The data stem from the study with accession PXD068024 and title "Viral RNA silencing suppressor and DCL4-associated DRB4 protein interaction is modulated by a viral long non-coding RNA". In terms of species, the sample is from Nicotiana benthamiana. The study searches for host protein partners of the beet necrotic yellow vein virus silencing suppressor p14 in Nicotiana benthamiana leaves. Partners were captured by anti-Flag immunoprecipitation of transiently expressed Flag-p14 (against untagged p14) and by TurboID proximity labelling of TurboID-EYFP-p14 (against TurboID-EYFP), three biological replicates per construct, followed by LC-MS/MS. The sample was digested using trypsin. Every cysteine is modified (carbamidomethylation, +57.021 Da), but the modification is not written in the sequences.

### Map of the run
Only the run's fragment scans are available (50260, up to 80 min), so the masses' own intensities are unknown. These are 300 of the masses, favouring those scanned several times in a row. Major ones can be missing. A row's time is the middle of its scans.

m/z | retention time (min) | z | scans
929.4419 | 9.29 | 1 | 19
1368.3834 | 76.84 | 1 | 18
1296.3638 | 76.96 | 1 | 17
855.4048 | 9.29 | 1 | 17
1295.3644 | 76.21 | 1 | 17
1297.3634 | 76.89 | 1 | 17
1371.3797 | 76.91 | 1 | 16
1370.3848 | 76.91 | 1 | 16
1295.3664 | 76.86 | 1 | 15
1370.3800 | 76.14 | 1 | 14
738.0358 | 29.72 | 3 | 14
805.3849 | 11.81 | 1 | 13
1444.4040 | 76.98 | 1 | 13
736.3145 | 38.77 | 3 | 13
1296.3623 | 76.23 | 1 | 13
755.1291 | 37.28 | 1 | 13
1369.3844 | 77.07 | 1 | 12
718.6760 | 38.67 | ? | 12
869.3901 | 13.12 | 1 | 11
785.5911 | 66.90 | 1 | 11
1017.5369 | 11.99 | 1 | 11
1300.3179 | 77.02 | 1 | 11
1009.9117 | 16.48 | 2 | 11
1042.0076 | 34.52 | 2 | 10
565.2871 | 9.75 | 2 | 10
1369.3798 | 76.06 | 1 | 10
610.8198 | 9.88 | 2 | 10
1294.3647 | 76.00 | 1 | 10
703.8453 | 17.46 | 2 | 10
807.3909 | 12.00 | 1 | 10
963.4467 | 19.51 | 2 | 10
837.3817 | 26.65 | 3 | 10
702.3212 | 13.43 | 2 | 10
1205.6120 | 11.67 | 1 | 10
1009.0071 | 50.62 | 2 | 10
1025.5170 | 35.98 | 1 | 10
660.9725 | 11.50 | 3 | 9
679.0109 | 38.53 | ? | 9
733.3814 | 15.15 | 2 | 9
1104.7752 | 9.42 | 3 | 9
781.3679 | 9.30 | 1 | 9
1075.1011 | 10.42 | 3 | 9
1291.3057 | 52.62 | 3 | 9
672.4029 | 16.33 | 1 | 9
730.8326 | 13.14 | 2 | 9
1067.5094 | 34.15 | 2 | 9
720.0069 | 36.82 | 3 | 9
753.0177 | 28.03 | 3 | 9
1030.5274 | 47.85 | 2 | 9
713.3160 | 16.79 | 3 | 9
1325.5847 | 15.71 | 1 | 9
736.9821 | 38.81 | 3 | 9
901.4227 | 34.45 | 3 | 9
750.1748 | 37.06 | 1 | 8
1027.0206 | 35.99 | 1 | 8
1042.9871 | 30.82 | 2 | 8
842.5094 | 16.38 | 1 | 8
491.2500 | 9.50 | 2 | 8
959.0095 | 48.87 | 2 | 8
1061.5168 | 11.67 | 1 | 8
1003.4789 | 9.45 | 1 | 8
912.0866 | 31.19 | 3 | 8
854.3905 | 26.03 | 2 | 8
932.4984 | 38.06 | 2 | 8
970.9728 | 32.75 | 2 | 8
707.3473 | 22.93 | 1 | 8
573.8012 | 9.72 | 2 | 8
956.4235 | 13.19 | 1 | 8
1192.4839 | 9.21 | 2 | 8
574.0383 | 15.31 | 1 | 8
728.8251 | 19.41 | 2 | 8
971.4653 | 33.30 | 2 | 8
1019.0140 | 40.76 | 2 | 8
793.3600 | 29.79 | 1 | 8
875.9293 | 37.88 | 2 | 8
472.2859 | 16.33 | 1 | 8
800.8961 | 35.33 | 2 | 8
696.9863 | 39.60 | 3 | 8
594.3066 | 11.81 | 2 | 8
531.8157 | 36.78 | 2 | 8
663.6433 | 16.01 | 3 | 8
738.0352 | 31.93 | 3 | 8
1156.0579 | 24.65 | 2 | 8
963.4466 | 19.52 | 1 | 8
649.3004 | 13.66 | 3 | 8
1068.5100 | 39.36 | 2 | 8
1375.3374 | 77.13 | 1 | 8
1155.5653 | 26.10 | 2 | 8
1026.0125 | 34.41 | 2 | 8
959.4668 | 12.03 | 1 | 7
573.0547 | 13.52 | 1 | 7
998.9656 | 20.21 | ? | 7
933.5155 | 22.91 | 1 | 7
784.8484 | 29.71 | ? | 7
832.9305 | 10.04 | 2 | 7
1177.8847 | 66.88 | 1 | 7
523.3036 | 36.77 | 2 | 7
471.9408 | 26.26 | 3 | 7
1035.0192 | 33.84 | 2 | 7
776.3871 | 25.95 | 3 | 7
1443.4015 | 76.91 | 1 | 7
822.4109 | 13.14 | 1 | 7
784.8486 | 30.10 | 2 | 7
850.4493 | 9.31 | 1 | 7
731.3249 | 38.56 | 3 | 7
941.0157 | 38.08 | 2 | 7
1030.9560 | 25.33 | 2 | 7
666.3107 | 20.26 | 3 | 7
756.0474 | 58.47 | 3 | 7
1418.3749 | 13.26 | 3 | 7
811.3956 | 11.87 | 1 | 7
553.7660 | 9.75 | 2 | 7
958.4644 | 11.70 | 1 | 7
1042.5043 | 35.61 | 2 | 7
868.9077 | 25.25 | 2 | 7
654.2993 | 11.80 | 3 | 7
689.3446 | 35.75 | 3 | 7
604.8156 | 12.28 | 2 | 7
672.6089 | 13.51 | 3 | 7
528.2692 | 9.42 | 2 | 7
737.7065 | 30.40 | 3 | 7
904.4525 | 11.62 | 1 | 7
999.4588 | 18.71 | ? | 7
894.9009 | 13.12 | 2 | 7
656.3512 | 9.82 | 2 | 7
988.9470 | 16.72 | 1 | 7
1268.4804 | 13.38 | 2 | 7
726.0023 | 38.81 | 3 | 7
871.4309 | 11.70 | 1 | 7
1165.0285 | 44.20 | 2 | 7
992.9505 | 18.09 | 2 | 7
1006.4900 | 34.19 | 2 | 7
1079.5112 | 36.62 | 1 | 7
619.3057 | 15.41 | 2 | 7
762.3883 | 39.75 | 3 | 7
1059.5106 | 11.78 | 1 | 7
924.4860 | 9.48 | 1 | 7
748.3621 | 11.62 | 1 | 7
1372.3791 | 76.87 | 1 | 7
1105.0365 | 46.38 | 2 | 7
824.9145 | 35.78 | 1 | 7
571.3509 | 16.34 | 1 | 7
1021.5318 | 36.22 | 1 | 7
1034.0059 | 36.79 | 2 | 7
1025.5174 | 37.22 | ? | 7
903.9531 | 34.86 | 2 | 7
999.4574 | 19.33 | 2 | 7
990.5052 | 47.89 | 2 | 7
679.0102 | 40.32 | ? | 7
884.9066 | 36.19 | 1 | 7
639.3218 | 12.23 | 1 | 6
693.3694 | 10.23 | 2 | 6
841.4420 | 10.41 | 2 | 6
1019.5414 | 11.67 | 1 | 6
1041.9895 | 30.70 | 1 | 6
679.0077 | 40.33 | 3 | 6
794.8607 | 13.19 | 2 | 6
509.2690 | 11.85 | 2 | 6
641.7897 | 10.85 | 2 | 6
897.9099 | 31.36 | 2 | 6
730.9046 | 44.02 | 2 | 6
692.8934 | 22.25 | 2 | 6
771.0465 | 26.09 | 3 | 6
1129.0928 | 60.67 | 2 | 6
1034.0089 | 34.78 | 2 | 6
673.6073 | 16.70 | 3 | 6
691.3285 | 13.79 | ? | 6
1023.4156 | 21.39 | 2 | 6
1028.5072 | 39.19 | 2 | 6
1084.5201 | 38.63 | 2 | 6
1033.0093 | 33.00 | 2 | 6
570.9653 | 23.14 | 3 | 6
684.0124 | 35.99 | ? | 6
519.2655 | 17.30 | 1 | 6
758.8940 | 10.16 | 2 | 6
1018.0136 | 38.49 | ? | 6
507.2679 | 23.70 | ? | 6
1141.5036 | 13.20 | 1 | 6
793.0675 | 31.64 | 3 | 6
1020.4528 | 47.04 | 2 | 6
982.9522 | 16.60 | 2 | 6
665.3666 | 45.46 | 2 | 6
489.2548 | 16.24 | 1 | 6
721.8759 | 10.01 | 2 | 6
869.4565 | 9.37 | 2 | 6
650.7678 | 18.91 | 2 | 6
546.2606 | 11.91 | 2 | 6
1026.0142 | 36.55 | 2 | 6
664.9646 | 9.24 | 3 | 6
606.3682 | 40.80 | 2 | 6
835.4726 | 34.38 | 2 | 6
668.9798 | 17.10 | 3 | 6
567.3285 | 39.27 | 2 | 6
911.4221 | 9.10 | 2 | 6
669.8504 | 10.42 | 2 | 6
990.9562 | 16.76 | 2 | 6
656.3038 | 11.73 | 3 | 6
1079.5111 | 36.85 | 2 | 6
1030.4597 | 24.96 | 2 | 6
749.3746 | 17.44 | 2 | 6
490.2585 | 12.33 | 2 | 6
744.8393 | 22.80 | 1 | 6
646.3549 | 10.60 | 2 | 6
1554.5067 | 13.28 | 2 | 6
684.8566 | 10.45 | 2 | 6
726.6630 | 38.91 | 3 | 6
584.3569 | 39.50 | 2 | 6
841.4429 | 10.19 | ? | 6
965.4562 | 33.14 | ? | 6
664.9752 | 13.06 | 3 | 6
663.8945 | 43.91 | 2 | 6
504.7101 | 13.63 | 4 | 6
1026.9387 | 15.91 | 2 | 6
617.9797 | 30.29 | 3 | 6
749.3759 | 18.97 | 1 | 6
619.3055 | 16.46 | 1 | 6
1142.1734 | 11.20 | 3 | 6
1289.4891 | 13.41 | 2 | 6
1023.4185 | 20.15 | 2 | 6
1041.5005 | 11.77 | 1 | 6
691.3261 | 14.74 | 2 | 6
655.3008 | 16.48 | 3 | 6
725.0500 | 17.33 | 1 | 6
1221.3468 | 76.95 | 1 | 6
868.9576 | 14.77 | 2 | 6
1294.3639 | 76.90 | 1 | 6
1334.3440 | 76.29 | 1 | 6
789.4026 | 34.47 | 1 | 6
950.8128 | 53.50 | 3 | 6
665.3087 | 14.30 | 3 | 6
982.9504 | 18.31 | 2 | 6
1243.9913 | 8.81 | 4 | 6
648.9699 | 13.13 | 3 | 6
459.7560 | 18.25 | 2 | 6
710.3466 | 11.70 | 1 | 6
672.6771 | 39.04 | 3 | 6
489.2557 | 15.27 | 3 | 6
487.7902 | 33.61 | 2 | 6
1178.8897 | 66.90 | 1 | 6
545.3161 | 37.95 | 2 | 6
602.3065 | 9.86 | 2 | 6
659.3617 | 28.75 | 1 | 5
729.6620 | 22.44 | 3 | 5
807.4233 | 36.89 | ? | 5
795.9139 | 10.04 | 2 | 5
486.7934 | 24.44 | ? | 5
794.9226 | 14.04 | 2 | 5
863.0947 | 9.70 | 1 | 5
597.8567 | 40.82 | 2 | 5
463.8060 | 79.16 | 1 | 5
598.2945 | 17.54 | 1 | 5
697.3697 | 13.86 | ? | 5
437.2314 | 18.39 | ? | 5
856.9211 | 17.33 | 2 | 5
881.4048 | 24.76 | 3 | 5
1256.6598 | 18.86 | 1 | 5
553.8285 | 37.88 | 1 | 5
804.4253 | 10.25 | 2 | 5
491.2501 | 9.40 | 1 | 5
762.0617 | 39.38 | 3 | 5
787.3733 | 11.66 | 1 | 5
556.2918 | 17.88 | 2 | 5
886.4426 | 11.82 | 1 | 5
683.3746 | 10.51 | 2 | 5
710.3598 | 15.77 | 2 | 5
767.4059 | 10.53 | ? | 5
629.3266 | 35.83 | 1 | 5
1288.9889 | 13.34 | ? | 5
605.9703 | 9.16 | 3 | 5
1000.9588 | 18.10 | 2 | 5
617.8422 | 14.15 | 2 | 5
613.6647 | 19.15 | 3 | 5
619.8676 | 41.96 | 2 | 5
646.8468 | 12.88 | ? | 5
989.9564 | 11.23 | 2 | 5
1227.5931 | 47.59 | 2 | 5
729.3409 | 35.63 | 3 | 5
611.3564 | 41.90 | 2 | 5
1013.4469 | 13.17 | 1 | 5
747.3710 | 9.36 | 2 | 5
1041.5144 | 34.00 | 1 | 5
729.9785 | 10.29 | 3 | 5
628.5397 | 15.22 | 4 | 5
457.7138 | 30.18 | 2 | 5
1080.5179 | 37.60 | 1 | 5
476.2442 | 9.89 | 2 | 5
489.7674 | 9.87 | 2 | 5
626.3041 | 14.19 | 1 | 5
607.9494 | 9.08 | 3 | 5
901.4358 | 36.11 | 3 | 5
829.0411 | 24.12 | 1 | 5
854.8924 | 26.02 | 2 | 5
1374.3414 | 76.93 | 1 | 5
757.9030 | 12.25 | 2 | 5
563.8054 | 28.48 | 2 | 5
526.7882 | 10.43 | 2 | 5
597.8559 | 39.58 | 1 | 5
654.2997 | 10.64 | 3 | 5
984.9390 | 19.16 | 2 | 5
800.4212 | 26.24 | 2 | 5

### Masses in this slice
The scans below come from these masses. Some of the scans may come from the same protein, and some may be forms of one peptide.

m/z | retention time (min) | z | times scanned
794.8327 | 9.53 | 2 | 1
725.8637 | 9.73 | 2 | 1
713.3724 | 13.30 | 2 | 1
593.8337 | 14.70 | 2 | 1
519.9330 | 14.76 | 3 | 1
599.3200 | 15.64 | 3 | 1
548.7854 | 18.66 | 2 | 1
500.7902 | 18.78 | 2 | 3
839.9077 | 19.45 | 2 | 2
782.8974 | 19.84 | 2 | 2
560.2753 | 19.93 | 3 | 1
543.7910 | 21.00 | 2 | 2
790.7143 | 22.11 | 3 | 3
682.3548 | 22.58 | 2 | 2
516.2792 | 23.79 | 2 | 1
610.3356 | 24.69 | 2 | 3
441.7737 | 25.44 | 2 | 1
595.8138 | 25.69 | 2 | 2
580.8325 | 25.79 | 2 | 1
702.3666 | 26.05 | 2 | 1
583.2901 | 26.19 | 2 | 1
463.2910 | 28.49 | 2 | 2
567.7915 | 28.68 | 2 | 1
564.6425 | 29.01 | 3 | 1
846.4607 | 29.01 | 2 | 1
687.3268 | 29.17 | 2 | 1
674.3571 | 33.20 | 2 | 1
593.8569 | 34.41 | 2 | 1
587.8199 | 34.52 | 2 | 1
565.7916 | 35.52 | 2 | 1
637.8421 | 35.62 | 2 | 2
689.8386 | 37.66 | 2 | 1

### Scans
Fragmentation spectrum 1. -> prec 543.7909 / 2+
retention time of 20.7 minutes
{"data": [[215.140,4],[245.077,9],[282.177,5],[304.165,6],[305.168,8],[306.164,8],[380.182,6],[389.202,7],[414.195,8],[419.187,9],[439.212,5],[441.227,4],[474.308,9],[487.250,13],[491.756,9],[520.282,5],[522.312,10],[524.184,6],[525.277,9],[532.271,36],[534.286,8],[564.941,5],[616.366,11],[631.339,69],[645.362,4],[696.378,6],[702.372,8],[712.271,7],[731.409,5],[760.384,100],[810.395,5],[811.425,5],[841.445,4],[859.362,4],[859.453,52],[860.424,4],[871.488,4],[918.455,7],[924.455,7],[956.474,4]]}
Potential peptides:
* LNVEVIDER: almost certain
From: Protein TRANSPORT INHIBITOR RESPONSE 1-like isoform X1 (LOC104233027, A0A1U7X4L9, Nicotiana sylvestris)
Fragment matches: 760.384 (y6), 631.339 (y5), 859.453 (y7), 532.271 (y4), 487.250 (y8^2+), 419.187 (y3), 245.077 (int. DE), 841.445 (y7-H2O), 956.474 (y8-NH3)

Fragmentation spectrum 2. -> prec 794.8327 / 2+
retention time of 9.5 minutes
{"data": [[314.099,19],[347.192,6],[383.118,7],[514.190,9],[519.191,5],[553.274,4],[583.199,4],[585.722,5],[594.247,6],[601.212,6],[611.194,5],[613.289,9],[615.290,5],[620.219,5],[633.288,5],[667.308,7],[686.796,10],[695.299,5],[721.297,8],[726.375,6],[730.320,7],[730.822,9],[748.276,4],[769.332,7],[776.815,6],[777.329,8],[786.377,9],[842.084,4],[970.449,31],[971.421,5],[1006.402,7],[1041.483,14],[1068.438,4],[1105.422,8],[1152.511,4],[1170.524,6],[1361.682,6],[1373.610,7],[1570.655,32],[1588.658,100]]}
Potential peptides:
* ESDSEAEDIEHAEK: almost certain
From: Inositol hexakisphosphate and diphosphoinositol-pentakisphosphate kinase (LOC107816247, A0A1S4C8H2, Nicotiana tabacum)
Fragment matches: 1588.658 (precursor), 970.449 (y8), 314.099 (b3-H2O), 1041.483 (y9), 686.796 (y12^2+), 613.289 (y5), 730.822 (y13^2+ 13C), 721.297 (y13-H2O^2+), 1105.422 (b10), 730.320 (y13^2+), 1170.524 (y10), 601.212 (b6-H2O), 726.375 (y6), 347.192 (y3), 1152.511 (y10-H2O), 748.276 (b7)

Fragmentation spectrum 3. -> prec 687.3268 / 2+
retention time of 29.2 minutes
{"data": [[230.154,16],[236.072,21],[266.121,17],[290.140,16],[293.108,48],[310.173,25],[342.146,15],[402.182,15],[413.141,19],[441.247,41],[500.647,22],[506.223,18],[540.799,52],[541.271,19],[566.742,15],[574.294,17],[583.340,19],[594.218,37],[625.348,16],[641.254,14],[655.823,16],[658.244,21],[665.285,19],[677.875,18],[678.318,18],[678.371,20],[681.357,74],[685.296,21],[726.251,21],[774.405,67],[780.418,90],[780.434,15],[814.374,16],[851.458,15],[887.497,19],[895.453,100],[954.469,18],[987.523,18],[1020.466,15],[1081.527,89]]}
Potential peptides:
* YEWDVGSLNYK: almost certain
From: Clustered mitochondria protein homolog isoform X1 (LOC104214095, A0A1U7V186, Nicotiana sylvestris)
Fragment matches: 895.453 (y8), 780.418 (y7), 1081.527 (y9), 681.357 (y6), 293.108 (b2), 594.218 (b4), 310.173 (y2), 541.271 (y9^2+), 678.318 (precursor-H2O^2+)

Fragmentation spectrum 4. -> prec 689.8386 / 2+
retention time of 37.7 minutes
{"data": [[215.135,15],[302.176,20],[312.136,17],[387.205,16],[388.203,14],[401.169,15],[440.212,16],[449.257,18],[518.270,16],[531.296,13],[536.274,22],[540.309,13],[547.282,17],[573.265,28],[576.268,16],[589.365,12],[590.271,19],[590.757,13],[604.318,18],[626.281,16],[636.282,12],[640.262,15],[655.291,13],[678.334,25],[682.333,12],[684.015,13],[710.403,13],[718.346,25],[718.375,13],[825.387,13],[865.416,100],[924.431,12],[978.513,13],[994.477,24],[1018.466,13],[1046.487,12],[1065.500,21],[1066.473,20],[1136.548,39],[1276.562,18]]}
Potential peptides:
* LEAAEFDEWIR: almost certain
From: Probable calcium-binding protein CML13 isoform X1 (LOC104241483, A0A1U7Y655, Nicotiana sylvestris)
Fragment matches: 865.416 (y6), 1136.548 (y9), 718.346 (y5), 994.477 (y7), 1065.500 (y8), 215.135 (a2), 401.169 (int. EAAE)

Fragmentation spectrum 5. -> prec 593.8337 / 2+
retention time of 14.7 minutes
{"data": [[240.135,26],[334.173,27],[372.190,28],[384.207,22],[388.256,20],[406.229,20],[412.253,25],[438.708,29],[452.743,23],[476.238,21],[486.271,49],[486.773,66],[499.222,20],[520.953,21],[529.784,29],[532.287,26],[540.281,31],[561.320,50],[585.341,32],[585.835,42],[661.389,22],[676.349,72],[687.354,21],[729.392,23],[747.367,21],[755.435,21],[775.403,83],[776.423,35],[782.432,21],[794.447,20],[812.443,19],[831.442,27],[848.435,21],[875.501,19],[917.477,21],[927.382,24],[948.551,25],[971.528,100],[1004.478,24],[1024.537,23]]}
Potential peptides:
* KSPVVDGVVMR: almost certain
From: Inositol hexakisphosphate and diphosphoinositol-pentakisphosphate kinase (LOC107816247, A0A1S4C8H2, Nicotiana tabacum)
Fragment matches: 971.528 (y9), 775.403 (y7), 676.349 (y6), 561.320 (y5), 486.271 (y9^2+), 529.784 (y10^2+), 412.253 (b4), 782.432 (b8)

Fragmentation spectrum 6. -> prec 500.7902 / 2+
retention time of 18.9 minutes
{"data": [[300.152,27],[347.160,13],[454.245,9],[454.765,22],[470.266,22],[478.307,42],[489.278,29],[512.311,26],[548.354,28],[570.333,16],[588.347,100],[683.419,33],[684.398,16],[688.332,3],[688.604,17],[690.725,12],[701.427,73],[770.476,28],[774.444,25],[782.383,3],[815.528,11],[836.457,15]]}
Potential peptides:
* ADILVQSVR: more likely than not
From: Activating signal cointegrator 1 complex subunit 2 isoform X1 (LOC104210616, A0A1U7V6J6, Nicotiana sylvestris), if the peptide is right
Fragment matches: 588.347 (y5), 701.427 (y6), 683.419 (y6-H2O), 489.278 (y4), 300.152 (b3), 512.311 (b5), 570.333 (y5-H2O), 684.398 (y6-NH3)

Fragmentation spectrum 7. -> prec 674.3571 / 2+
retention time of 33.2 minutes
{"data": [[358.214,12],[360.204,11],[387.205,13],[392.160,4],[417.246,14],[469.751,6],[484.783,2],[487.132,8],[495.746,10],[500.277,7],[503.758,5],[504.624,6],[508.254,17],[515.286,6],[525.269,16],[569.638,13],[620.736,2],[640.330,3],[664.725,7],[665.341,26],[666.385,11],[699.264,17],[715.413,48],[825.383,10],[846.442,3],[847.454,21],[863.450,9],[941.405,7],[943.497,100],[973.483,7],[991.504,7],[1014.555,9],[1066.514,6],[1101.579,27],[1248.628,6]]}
Potential peptides:
* VFSAPMGQILER: almost certain
From: Inositol hexakisphosphate and diphosphoinositol-pentakisphosphate kinase (LOC107816247, A0A1S4C8H2, Nicotiana tabacum)
Fragment matches: 943.497 (y8), 715.413 (y6), 1101.579 (y10), 665.341 (precursor-H2O^2+), 417.246 (y3), 387.205 (b4-H2O), 358.214 (y6^2+), 1014.555 (y9), 1248.628 (y11), 846.442 (y7)

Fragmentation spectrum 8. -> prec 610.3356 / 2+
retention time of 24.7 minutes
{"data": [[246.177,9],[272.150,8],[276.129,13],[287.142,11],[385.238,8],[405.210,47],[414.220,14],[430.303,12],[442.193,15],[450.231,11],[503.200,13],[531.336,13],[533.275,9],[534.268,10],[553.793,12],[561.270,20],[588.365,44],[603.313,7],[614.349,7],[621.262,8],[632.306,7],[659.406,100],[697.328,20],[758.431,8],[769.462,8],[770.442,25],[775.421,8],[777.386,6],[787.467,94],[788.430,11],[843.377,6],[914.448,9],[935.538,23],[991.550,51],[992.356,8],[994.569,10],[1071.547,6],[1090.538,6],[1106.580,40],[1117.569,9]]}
Potential peptides:
* IDGFQATGIAVK: almost certain
From: Clustered mitochondria protein homolog isoform X1 (LOC104214095, A0A1U7V186, Nicotiana sylvestris)
Fragment matches: 659.406 (y7), 787.467 (y8), 991.550 (y10), 588.365 (y6), 1106.580 (y11), 770.442 (y8-NH3), 561.270 (b5), 430.303 (y4), 553.793 (y11^2+), 246.177 (y2), 385.238 (y8-H2O^2+), 769.462 (y8-H2O), 632.306 (b6)

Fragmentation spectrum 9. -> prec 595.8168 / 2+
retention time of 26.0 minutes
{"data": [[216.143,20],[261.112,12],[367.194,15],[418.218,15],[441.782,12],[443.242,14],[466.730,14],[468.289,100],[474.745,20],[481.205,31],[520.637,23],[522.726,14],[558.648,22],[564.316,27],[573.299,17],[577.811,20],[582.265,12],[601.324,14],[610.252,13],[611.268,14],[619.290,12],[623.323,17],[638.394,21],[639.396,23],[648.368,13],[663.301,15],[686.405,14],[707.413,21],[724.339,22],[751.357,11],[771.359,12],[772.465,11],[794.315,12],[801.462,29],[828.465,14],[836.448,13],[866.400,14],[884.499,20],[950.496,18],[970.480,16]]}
Potential peptides:
* LEM(ox)YGIPVPR: almost certain
From: Inositol hexakisphosphate and diphosphoinositol-pentakisphosphate kinase (LOC107816247, A0A1S4C8H2, Nicotiana tabacum)
Fragment matches: 468.289 (y4), 481.205 (int. M(ox)YGI), 801.462 (y7), 638.394 (y6), 474.745 (y8^2+), 610.252 (b5)

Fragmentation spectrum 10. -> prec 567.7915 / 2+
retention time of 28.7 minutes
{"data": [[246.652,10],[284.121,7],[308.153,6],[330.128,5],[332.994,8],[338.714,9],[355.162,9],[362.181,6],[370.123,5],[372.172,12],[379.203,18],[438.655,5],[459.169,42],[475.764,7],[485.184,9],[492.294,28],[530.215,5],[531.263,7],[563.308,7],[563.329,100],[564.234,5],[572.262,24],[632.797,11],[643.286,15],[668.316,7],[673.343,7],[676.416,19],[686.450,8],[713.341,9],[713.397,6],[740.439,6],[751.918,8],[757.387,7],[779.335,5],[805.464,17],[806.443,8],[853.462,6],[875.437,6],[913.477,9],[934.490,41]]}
Potential peptides:
* AEEEIALFGR: almost certain
From: Uncharacterized protein LOC104249972 (LOC104249972, A0A1U7Z1N9, Nicotiana sylvestris)
Fragment matches: 563.329 (y5), 459.169 (b4), 934.490 (y8), 492.294 (y4), 572.262 (b5), 676.416 (y6), 379.203 (y3), 805.464 (y7), 643.286 (b6), 338.714 (y6^2+), 362.181 (y3-NH3), 330.128 (b3)

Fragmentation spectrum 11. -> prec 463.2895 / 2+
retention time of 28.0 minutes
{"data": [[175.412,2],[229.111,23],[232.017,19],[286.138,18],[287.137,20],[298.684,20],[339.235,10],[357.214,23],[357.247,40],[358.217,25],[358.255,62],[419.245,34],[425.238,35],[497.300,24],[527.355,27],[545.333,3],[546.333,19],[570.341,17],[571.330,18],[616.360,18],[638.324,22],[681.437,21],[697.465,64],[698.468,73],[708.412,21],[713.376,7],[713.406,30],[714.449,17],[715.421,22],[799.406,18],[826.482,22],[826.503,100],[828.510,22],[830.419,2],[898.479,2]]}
Potential peptides:
* VEGLGIPLK: almost certain
From: Clustered mitochondria protein homolog isoform X1 (LOC104214095, A0A1U7V186, Nicotiana sylvestris)
Fragment matches: 826.503 (y8), 697.465 (y7), 357.247 (y3), 527.355 (y5), 286.138 (b3)

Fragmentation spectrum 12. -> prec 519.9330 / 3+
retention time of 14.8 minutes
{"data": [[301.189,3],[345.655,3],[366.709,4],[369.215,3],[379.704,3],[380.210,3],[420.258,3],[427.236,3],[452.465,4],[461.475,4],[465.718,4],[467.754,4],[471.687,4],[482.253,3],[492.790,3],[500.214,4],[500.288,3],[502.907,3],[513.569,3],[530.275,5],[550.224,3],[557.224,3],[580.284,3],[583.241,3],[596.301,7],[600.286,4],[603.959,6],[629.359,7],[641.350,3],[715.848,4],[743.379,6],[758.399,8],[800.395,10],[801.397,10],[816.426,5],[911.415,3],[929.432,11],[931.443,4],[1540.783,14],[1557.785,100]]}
Potential peptides:
* KKGESVEGFNFSTK: highly likely
From: Glucose-6-phosphate isomerase (LOC104225311, A0A1U7W9S1, Nicotiana sylvestris)
Fragment matches: 1557.785 (precursor), 929.432 (y8), 800.395 (y7), 758.399 (b7), 596.301 (y5), 629.359 (b6), 911.415 (y8-H2O), 379.704 (b7^2+)

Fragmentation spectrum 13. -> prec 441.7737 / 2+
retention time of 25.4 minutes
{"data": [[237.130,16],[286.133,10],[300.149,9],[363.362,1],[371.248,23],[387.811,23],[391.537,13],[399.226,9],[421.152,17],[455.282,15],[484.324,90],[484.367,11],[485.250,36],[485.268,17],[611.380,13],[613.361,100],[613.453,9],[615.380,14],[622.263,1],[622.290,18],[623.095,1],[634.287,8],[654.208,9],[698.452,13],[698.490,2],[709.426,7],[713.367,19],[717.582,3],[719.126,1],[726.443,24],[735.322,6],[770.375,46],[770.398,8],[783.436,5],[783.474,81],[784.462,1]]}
Potential peptides:
* VGIELVPR: almost certain
From: Clustered mitochondria protein homolog isoform X1 (LOC104214095, A0A1U7V186, Nicotiana sylvestris)
Fragment matches: 613.361 (y5), 484.324 (y4), 783.474 (y7), 726.443 (y6), 611.380 (b6), 399.226 (b4), 709.426 (y6-NH3)

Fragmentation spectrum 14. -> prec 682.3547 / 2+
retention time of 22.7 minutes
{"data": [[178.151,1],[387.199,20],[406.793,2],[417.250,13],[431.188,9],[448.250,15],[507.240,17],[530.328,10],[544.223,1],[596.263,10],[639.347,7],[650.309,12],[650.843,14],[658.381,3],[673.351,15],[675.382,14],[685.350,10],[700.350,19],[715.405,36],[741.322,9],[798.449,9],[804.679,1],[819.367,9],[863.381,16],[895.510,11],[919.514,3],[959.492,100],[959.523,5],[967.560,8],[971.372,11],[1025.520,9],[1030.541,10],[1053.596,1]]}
Compared with scan 7, this peptide measures about 16.00 Da heavier. Recurring here: scan 7's y3 and y6. Shifted by that mass: that scan's y8 to 959.492, y9 to 1030.541.
Potential peptides:
* VFSAPM(ox)GQILER: almost certain
From: Inositol hexakisphosphate and diphosphoinositol-pentakisphosphate kinase (LOC107816247, A0A1S4C8H2, Nicotiana tabacum)
Fragment matches: 959.492 (y8), 715.405 (y6), 387.199 (b4-H2O), 673.351 (precursor-H2O^2+), 417.250 (y3), 1030.541 (y9), 530.328 (y4), 658.381 (y5)

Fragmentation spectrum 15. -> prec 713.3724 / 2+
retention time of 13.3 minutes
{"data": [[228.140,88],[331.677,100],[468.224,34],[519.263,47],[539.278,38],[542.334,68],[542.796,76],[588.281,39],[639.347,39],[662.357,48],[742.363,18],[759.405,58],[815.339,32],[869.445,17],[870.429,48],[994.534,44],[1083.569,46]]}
Potential peptides:
* VNEPVQPSEGLTR: highly likely
From: Inositol hexakisphosphate and diphosphoinositol-pentakisphosphate kinase (LOC107816247, A0A1S4C8H2, Nicotiana tabacum)
Fragment matches: 331.677 (y6^2+), 759.405 (y7), 870.429 (y8-NH3), 662.357 (y6), 1083.569 (y10), 539.278 (b5), 742.363 (y7-NH3), 869.445 (y8-H2O)

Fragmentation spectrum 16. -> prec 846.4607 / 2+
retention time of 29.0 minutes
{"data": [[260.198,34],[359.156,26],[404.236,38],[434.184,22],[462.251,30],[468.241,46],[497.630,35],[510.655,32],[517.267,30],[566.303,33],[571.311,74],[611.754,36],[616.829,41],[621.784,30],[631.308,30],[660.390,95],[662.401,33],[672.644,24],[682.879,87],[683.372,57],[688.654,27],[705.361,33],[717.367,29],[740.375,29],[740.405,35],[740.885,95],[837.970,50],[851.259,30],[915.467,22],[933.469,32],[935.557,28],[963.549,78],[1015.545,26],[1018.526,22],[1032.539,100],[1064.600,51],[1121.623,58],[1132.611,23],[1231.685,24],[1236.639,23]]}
Potential peptides:
* VLDKDGTGFVVVSDLK: almost certain
From: a variant or close relative of Probable calcium-binding protein CML13 isoform X1 (LOC104241483, A0A1U7Y655, Nicotiana sylvestris)
Fragment matches: 1032.539 (b10), 660.390 (y6), 682.879 (y13^2+), 963.549 (y9), 571.311 (b5), 1121.623 (y11), 1064.600 (y10), 260.198 (y2), 566.303 (b11^2+), 933.469 (b9), 462.251 (y4), 740.375 (y14^2+), 359.156 (int. DKD), 1236.639 (y12), 915.467 (b9-H2O)

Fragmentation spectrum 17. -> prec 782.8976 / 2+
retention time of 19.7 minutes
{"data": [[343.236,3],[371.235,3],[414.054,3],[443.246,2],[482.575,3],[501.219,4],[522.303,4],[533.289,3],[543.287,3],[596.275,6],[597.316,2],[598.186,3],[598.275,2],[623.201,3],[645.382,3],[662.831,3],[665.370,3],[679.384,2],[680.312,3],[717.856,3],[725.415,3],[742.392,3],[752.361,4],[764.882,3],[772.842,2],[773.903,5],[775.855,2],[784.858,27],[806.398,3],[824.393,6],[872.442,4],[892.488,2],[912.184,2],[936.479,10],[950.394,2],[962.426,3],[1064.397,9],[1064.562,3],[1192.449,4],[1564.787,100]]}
Potential peptides:
* LEEEKIEGDSFIR: highly likely
From: Clustered mitochondria protein homolog isoform X1 (LOC104214095, A0A1U7V186, Nicotiana sylvestris)
Fragment matches: 1564.787 (precursor), 936.479 (y8), 773.903 (precursor-H2O^2+), 522.303 (y4), 501.219 (b4), 742.392 (b6), 1064.562 (y9), 597.316 (y10^2+)

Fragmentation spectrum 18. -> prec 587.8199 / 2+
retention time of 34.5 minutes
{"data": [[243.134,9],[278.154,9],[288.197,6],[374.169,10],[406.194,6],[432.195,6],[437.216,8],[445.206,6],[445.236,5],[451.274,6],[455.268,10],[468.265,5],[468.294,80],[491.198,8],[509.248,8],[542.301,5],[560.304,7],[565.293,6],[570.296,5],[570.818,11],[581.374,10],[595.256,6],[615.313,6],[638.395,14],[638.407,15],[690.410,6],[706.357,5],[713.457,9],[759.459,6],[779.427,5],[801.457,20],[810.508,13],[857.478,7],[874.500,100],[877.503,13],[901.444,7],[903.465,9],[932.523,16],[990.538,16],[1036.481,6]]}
Relative to scan 9, the neutral mass is about 15.99 Da lighter. Recurring here: scan 9's y4, y6 and y7.
Potential peptides:
* LEMYGIPVPR: almost certain
From: Inositol hexakisphosphate and diphosphoinositol-pentakisphosphate kinase (LOC107816247, A0A1S4C8H2, Nicotiana tabacum)
Fragment matches: 468.294 (y4), 801.457 (y7), 638.395 (y6), 581.374 (y5), 374.169 (b3), 243.134 (b2), 903.465 (b8), 451.274 (y4-NH3)

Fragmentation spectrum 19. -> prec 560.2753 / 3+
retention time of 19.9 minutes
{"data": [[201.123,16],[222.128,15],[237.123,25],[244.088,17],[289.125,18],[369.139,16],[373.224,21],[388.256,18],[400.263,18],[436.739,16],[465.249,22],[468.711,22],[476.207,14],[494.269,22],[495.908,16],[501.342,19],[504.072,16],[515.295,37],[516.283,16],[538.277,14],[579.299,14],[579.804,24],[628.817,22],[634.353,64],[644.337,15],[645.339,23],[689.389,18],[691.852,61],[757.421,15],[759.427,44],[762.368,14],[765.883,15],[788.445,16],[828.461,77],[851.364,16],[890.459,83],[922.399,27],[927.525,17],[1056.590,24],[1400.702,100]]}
Potential peptides:
* MFENTEVALEDPKR: almost certain
From: Inositol hexakisphosphate and diphosphoinositol-pentakisphosphate kinase (LOC107816247, A0A1S4C8H2, Nicotiana tabacum)
Fragment matches: 1400.702 (y12), 828.461 (y7), 691.852 (y12-H2O^2+), 515.295 (y4), 922.399 (b8), 400.263 (y3), 927.525 (y8), 851.364 (b7), 765.883 (y13-NH3^2+), 757.421 (y6), 644.337 (y5)

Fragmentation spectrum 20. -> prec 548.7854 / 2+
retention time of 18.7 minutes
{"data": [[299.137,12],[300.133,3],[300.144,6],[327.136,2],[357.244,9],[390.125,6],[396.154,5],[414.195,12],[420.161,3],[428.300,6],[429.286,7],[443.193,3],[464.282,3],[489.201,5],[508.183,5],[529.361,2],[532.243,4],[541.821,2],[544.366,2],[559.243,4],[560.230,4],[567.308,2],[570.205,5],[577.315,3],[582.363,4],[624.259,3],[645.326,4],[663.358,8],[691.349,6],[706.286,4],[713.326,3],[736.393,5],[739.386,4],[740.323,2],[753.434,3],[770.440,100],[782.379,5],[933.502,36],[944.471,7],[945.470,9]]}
Potential peptides:
* YYNEVALPK: highly likely
From: Clustered mitochondria protein homolog isoform X1 (LOC104214095, A0A1U7V186, Nicotiana sylvestris)
Fragment matches: 770.440 (y7), 933.502 (y8), 299.137 (a2), 414.195 (int. NEVA), 740.323 (b6), 327.136 (b2)

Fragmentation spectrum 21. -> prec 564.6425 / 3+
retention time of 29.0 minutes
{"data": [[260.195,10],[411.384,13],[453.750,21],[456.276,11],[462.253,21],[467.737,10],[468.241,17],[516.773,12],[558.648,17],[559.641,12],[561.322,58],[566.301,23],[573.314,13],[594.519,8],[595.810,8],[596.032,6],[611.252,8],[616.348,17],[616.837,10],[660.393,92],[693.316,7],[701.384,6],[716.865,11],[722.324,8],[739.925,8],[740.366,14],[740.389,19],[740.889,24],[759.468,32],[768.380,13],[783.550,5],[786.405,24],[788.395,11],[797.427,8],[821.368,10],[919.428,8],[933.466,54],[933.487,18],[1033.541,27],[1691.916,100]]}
The same neutral mass as scan 16, in a different charge state and at about the same time. Shared peaks include scan 16's b9, b11^2+, y2, y4, y6 and y14^2+.
Potential peptides:
* VLDKDGTGFVVVSDLK: almost certain
From: a variant or close relative of Probable calcium-binding protein CML13 isoform X1 (LOC104241483, A0A1U7Y655, Nicotiana sylvestris)
Fragment matches: 1691.916 (precursor), 660.393 (y6), 561.322 (y5), 933.466 (b9), 759.468 (y7), 740.889 (y14^2+ 13C), 786.405 (b8), 566.301 (b11^2+), 462.253 (y4), 740.389 (y14^2+), 558.648 (precursor-H2O^3+), 768.380 (b8-H2O), 516.773 (b10^2+), 716.865 (b14^2+), 456.276 (b4), 260.195 (y2)

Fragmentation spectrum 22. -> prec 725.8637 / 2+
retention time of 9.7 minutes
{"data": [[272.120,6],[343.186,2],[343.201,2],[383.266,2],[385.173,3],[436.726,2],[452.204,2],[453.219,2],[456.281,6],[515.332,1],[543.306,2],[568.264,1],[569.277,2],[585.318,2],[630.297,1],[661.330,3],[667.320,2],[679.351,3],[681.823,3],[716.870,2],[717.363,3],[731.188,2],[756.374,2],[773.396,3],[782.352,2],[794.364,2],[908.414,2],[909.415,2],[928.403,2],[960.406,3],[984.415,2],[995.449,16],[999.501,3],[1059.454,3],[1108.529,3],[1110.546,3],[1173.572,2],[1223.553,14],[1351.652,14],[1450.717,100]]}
Potential peptides:
* VKDLSNDQVSSMK: almost certain
From: Probable calcium-binding protein CML13 isoform X1 (LOC104241483, A0A1U7Y655, Nicotiana sylvestris)
Fragment matches: 1450.717 (precursor), 995.449 (y9), 1351.652 (y12), 1223.553 (y11), 456.281 (b4), 999.501 (b9), 717.363 (precursor-NH3^2+), 661.330 (y6-H2O), 679.351 (y6), 1108.529 (y10), 343.201 (b3), 794.364 (y7), 716.870 (precursor-H2O^2+), 543.306 (b5), 667.320 (y12-H2O^2+), 908.414 (y8), 1173.572 (b11)

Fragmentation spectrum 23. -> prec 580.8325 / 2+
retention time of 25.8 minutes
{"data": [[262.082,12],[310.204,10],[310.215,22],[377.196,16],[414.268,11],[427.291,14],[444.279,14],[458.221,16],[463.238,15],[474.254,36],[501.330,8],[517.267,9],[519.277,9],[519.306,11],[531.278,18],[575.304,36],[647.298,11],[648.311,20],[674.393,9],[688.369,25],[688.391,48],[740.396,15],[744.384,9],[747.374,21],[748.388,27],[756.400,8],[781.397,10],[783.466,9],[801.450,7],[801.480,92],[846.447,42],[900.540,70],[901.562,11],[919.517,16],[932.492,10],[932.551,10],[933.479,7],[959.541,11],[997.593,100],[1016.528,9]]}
Potential peptides:
* YPVLLTPTEK: almost certain
From: Inositol hexakisphosphate and diphosphoinositol-pentakisphosphate kinase (LOC107816247, A0A1S4C8H2, Nicotiana tabacum)
Fragment matches: 997.593 (y9), 801.480 (y7), 900.540 (y8), 688.391 (y6), 474.254 (y4), 575.304 (y5), 310.215 (int. PVL), 377.196 (y3), 427.291 (int. VLLT), 783.466 (y7-H2O)

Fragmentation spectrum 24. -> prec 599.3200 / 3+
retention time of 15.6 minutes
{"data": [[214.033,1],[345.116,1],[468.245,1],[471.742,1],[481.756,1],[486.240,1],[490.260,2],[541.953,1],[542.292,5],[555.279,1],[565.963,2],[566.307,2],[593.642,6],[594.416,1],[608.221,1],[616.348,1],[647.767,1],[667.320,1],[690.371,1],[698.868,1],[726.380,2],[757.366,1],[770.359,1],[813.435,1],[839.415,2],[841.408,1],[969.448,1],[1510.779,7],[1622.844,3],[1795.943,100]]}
Potential peptides:
* TALDKGKLEDAVSYGTK: highly likely
From: Clustered mitochondria protein homolog isoform X1 (LOC104214095, A0A1U7V186, Nicotiana sylvestris)
Fragment matches: 1795.943 (precursor), 1510.779 (y14), 593.642 (precursor-NH3^3+), 969.448 (y9), 555.279 (y5), 468.245 (y4)

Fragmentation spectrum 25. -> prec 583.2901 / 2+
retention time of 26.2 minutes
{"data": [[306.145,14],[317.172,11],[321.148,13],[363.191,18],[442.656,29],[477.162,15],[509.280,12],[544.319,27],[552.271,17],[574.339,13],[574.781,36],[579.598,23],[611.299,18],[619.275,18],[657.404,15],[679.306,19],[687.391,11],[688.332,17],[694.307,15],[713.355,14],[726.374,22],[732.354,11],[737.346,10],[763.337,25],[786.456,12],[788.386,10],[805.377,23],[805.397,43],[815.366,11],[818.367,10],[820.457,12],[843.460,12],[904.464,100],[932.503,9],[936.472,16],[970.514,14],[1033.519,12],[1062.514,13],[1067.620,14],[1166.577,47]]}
Potential peptides:
* NFVEELASEK: almost certain
From: Glycosyltransferase (LOC104231869, A0A1U7X8H1, Nicotiana sylvestris)
Fragment matches: 904.464 (y8), 805.397 (y7), 574.781 (precursor-NH3^2+), 363.191 (y3), 619.275 (b5), 1033.519 (y9-H2O), 732.354 (b6)

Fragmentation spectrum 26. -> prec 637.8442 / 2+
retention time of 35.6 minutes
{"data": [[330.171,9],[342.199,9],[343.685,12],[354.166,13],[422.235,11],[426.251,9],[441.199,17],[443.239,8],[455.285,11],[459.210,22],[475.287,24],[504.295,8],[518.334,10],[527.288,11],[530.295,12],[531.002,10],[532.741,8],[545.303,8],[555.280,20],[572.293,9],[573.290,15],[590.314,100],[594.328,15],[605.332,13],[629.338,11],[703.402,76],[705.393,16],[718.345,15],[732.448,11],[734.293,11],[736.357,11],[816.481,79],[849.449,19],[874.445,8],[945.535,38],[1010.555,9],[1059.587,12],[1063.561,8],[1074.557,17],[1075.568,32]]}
Potential peptides:
* SLEELIDLSQK: almost certain
From: Clustered mitochondria protein homolog isoform X1 (LOC104214095, A0A1U7V186, Nicotiana sylvestris)
Fragment matches: 590.314 (y5), 816.481 (y7), 703.402 (y6), 945.535 (y8), 475.287 (y4), 459.210 (b4), 1074.557 (y9), 441.199 (b4-H2O), 594.328 (y10^2+), 573.290 (y5-NH3), 343.685 (y6-NH3^2+), 455.285 (int. LIDL), 629.338 (precursor-NH3^2+), 572.293 (b5), 330.171 (b3)

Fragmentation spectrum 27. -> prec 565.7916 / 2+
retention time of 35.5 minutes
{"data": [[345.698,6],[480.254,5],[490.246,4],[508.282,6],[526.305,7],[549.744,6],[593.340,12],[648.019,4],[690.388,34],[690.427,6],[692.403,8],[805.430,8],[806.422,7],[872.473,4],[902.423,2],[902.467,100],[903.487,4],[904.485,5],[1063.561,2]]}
Potential peptides:
* DIPDPLGFTR: almost certain
From: ER membrane protein complex subunit 4 (LOC104220711, A0A1U7W6Q2, Nicotiana sylvestris)
Fragment matches: 902.467 (y8), 690.388 (y6), 593.340 (y5), 345.698 (y6^2+), 508.282 (y9^2+), 480.254 (y4)

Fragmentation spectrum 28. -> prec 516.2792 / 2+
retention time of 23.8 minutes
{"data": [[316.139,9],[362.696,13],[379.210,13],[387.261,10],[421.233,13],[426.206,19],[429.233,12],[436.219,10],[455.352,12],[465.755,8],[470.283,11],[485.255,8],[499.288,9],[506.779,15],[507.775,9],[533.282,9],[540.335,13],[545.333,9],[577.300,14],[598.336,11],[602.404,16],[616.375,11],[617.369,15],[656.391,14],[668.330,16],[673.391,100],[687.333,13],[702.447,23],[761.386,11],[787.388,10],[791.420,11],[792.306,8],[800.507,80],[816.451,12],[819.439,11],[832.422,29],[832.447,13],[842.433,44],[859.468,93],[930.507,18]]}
Potential peptides:
* TAWGAGIIDK: highly likely
From: Uncharacterized protein LOC104249972 (LOC104249972, A0A1U7Z1N9, Nicotiana sylvestris)
Fragment matches: 673.391 (y7), 859.468 (y8), 842.433 (y8-NH3), 930.507 (y9), 421.233 (y8-H2O^2+), 616.375 (y6), 545.333 (y5), 507.775 (precursor-NH3^2+), 465.755 (y9^2+)

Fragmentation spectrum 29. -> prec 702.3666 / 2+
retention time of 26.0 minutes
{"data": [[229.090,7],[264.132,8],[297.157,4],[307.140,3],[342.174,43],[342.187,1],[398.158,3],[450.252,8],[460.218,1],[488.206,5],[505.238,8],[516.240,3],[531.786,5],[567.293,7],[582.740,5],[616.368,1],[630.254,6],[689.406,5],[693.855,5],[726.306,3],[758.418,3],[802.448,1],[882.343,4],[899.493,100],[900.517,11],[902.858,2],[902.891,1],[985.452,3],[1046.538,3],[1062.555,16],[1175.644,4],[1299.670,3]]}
Potential peptides:
* NNLYPGEGTGLLR: more likely than not
* NNIYPGEGTGLLR: less likely
From: Inositol hexakisphosphate and diphosphoinositol-pentakisphosphate kinase (LOC107816247, A0A1S4C8H2, Nicotiana tabacum)
Fragment matches for the leading candidate: 899.493 (y9), 342.174 (b3), 1062.555 (y10), 505.238 (b4), 450.252 (y9^2+), 229.090 (b2), 531.786 (y10^2+), 488.206 (b4-NH3), 693.855 (precursor-NH3^2+), 1175.644 (y11), 985.452 (b10-H2O), 802.448 (y8), 616.368 (y6)

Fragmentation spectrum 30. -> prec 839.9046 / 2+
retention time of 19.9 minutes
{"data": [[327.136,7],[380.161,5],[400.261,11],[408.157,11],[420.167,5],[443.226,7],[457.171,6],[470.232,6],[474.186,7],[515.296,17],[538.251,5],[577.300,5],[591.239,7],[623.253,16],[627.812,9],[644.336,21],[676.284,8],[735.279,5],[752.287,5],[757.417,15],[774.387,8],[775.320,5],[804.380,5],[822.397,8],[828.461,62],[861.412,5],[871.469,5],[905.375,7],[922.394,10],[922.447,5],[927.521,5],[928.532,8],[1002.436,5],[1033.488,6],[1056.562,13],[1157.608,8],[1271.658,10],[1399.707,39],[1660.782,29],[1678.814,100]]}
The same neutral mass as scan 19, in a different charge state and at about the same time. Shared peaks include scan 19's b8, y3, y4, y5, y6, y7 and y8.
Potential peptides:
* MFENTEVALEDPKR: almost certain
From: Inositol hexakisphosphate and diphosphoinositol-pentakisphosphate kinase (LOC107816247, A0A1S4C8H2, Nicotiana tabacum)
Fragment matches: 1678.814 (precursor), 828.461 (y7), 644.336 (y5), 515.296 (y4), 623.253 (b5), 757.417 (y6), 1056.562 (y9), 408.157 (b3), 400.261 (y3), 922.394 (b8), 1271.658 (y11), 627.812 (y11-NH3^2+), 1157.608 (y10), 774.387 (y13^2+), 905.375 (b8-NH3), 752.287 (b6), 927.521 (y8), 380.161 (a3)

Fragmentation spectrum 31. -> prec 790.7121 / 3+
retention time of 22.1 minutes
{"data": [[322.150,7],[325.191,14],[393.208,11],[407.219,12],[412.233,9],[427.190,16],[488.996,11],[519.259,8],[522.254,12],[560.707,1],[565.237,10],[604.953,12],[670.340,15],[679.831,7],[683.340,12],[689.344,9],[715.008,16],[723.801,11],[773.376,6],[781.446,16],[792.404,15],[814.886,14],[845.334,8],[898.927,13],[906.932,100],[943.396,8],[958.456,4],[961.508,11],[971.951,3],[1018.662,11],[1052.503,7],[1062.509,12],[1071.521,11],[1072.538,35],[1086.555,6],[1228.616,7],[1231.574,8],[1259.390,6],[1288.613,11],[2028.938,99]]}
Potential peptides:
* EVLSEPSAEAEDGWQSVQRPR: highly likely
From: Clustered mitochondria protein homolog isoform X1 (LOC104214095, A0A1U7V186, Nicotiana sylvestris)
Fragment matches: 906.932 (y16^2+), 2028.938 (y18), 814.886 (y14^2+), 1062.509 (y19-H2O^2+), 1071.521 (y19^2+), 1228.616 (y10)

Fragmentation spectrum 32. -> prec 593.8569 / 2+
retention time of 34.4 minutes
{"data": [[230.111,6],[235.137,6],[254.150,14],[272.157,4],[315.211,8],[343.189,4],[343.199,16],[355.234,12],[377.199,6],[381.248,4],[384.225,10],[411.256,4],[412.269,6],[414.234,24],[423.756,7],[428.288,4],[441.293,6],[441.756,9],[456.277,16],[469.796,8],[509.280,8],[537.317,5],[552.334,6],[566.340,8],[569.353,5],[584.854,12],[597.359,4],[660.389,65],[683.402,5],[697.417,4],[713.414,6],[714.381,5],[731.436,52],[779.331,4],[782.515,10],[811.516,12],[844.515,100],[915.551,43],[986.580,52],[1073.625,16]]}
Potential peptides:
* LSAAIAGILETK: almost certain
From: Macrophage migration inhibitory factor homolog isoform X1 (LOC104246674, A0A1U7YFW0, Nicotiana sylvestris)
Fragment matches: 844.515 (y8), 660.389 (y6), 731.436 (y7), 986.580 (y10), 915.551 (y9), 343.199 (b4), 456.277 (b5), 1073.625 (y11), 254.150 (b3-H2O), 355.234 (int. IAGI), 584.854 (precursor-H2O^2+), 566.340 (b7-H2O), 230.111 (int. SAA), 377.199 (y3), 713.414 (y7-H2O), 537.317 (y11^2+), 272.157 (b3), 697.417 (b8), 428.288 (a5)

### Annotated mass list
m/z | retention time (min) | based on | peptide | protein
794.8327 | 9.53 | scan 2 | ESDSEAEDIEHAEK | Inositol hexakisphosphate and diphosphoinositol-pentakisphosphate kinase (A0A1S4C8H2)
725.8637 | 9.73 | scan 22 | VKDLSNDQVSSMK | Probable calcium-binding protein CML13 isoform X1 (A0A1U7Y655)
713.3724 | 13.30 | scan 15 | VNEPVQPSEGLTR | Inositol hexakisphosphate and diphosphoinositol-pentakisphosphate kinase (A0A1S4C8H2)
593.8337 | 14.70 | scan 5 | KSPVVDGVVMR | Inositol hexakisphosphate and diphosphoinositol-pentakisphosphate kinase (A0A1S4C8H2)
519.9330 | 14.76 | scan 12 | KKGESVEGFNFSTK | Glucose-6-phosphate isomerase (A0A1U7W9S1)
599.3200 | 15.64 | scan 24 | TALDKGKLEDAVSYGTK | Clustered mitochondria protein homolog isoform X1 (A0A1U7V186)
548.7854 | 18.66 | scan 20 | YYNEVALPK | Clustered mitochondria protein homolog isoform X1 (A0A1U7V186)
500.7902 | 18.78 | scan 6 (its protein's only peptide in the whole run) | ADILVQSVR (uncertain) | Activating signal cointegrator 1 complex subunit 2 isoform X1 (A0A1U7V6J6), if the peptide is right (rests on one peptide)
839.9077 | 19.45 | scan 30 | MFENTEVALEDPKR | Inositol hexakisphosphate and diphosphoinositol-pentakisphosphate kinase (A0A1S4C8H2)
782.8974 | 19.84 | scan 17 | LEEEKIEGDSFIR | Clustered mitochondria protein homolog isoform X1 (A0A1U7V186)
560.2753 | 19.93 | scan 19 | MFENTEVALEDPKR | Inositol hexakisphosphate and diphosphoinositol-pentakisphosphate kinase (A0A1S4C8H2)
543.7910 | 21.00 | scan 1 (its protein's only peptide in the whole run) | LNVEVIDER | Protein TRANSPORT INHIBITOR RESPONSE 1-like isoform X1 (A0A1U7X4L9) (rests on one peptide)
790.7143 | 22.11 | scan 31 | EVLSEPSAEAEDGWQSVQRPR | Clustered mitochondria protein homolog isoform X1 (A0A1U7V186)
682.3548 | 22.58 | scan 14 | VFSAPM(ox)GQILER | Inositol hexakisphosphate and diphosphoinositol-pentakisphosphate kinase (A0A1S4C8H2)
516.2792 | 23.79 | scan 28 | TAWGAGIIDK | Uncharacterized protein LOC104249972 (A0A1U7Z1N9)
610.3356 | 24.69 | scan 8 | IDGFQATGIAVK | Clustered mitochondria protein homolog isoform X1 (A0A1U7V186)
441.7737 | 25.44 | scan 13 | VGIELVPR | Clustered mitochondria protein homolog isoform X1 (A0A1U7V186)
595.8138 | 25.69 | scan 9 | LEM(ox)YGIPVPR | Inositol hexakisphosphate and diphosphoinositol-pentakisphosphate kinase (A0A1S4C8H2)
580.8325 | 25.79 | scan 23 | YPVLLTPTEK | Inositol hexakisphosphate and diphosphoinositol-pentakisphosphate kinase (A0A1S4C8H2)
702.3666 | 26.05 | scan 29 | NNLYPGEGTGLLR (I or L uncertain) | Inositol hexakisphosphate and diphosphoinositol-pentakisphosphate kinase (A0A1S4C8H2)
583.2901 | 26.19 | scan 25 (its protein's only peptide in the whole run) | NFVEELASEK | Glycosyltransferase (A0A1U7X8H1) (rests on one peptide)
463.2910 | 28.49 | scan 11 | VEGLGIPLK | Clustered mitochondria protein homolog isoform X1 (A0A1U7V186)
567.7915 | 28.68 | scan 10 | AEEEIALFGR | Uncharacterized protein LOC104249972 (A0A1U7Z1N9)
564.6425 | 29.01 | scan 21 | VLDKDGTGFVVVSDLK | a variant or close relative of Probable calcium-binding protein CML13 isoform X1 (A0A1U7Y655)
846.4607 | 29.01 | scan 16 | VLDKDGTGFVVVSDLK | a variant or close relative of Probable calcium-binding protein CML13 isoform X1 (A0A1U7Y655)
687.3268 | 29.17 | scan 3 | YEWDVGSLNYK | Clustered mitochondria protein homolog isoform X1 (A0A1U7V186)
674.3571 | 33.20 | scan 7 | VFSAPMGQILER | Inositol hexakisphosphate and diphosphoinositol-pentakisphosphate kinase (A0A1S4C8H2)
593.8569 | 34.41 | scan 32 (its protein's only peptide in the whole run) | LSAAIAGILETK | Macrophage migration inhibitory factor homolog isoform X1 (A0A1U7YFW0) (rests on one peptide)
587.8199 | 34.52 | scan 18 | LEMYGIPVPR | Inositol hexakisphosphate and diphosphoinositol-pentakisphosphate kinase (A0A1S4C8H2)
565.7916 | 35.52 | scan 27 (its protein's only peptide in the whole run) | DIPDPLGFTR | ER membrane protein complex subunit 4 (A0A1U7W6Q2) (rests on one peptide)
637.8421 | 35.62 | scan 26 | SLEELIDLSQK | Clustered mitochondria protein homolog isoform X1 (A0A1U7V186)
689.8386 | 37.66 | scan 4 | LEAAEFDEWIR | Probable calcium-binding protein CML13 isoform X1 (A0A1U7Y655)

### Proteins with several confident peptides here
- Scans 2, 5, 7, 9, 14, 15, 18, 19, 23, 29 and 30: 8 peptides of Inositol hexakisphosphate and diphosphoinositol-pentakisphosphate kinase (LOC107816247, A0A1S4C8H2, Nicotiana tabacum). These scans cover residues 62-73, 148-157, 271-281, 290-299, 374-386, 470-483, 556-568 and 973-986 of its 1090 residues.
- Scans 3, 8, 11, 13, 17, 20, 24, 26 and 31: 9 peptides of Clustered mitochondria protein homolog isoform X1 (LOC104214095, A0A1U7V186, Nicotiana sylvestris). These scans cover residues 438-449, 564-576, 610-618, 696-715, 832-842, 857-864, 905-921 and 1259-1279 of its 1898 residues.
- Scans 4, 16, 21 and 22: 3 peptides of Probable calcium-binding protein CML13 isoform X1 (LOC104241483, A0A1U7Y655, Nicotiana sylvestris) or of its close relatives.
- Scans 10 and 28: 2 peptides of Uncharacterized protein LOC104249972 (LOC104249972, A0A1U7Z1N9, Nicotiana sylvestris). These scans cover residues 256-265 and 495-504 of its 510 residues.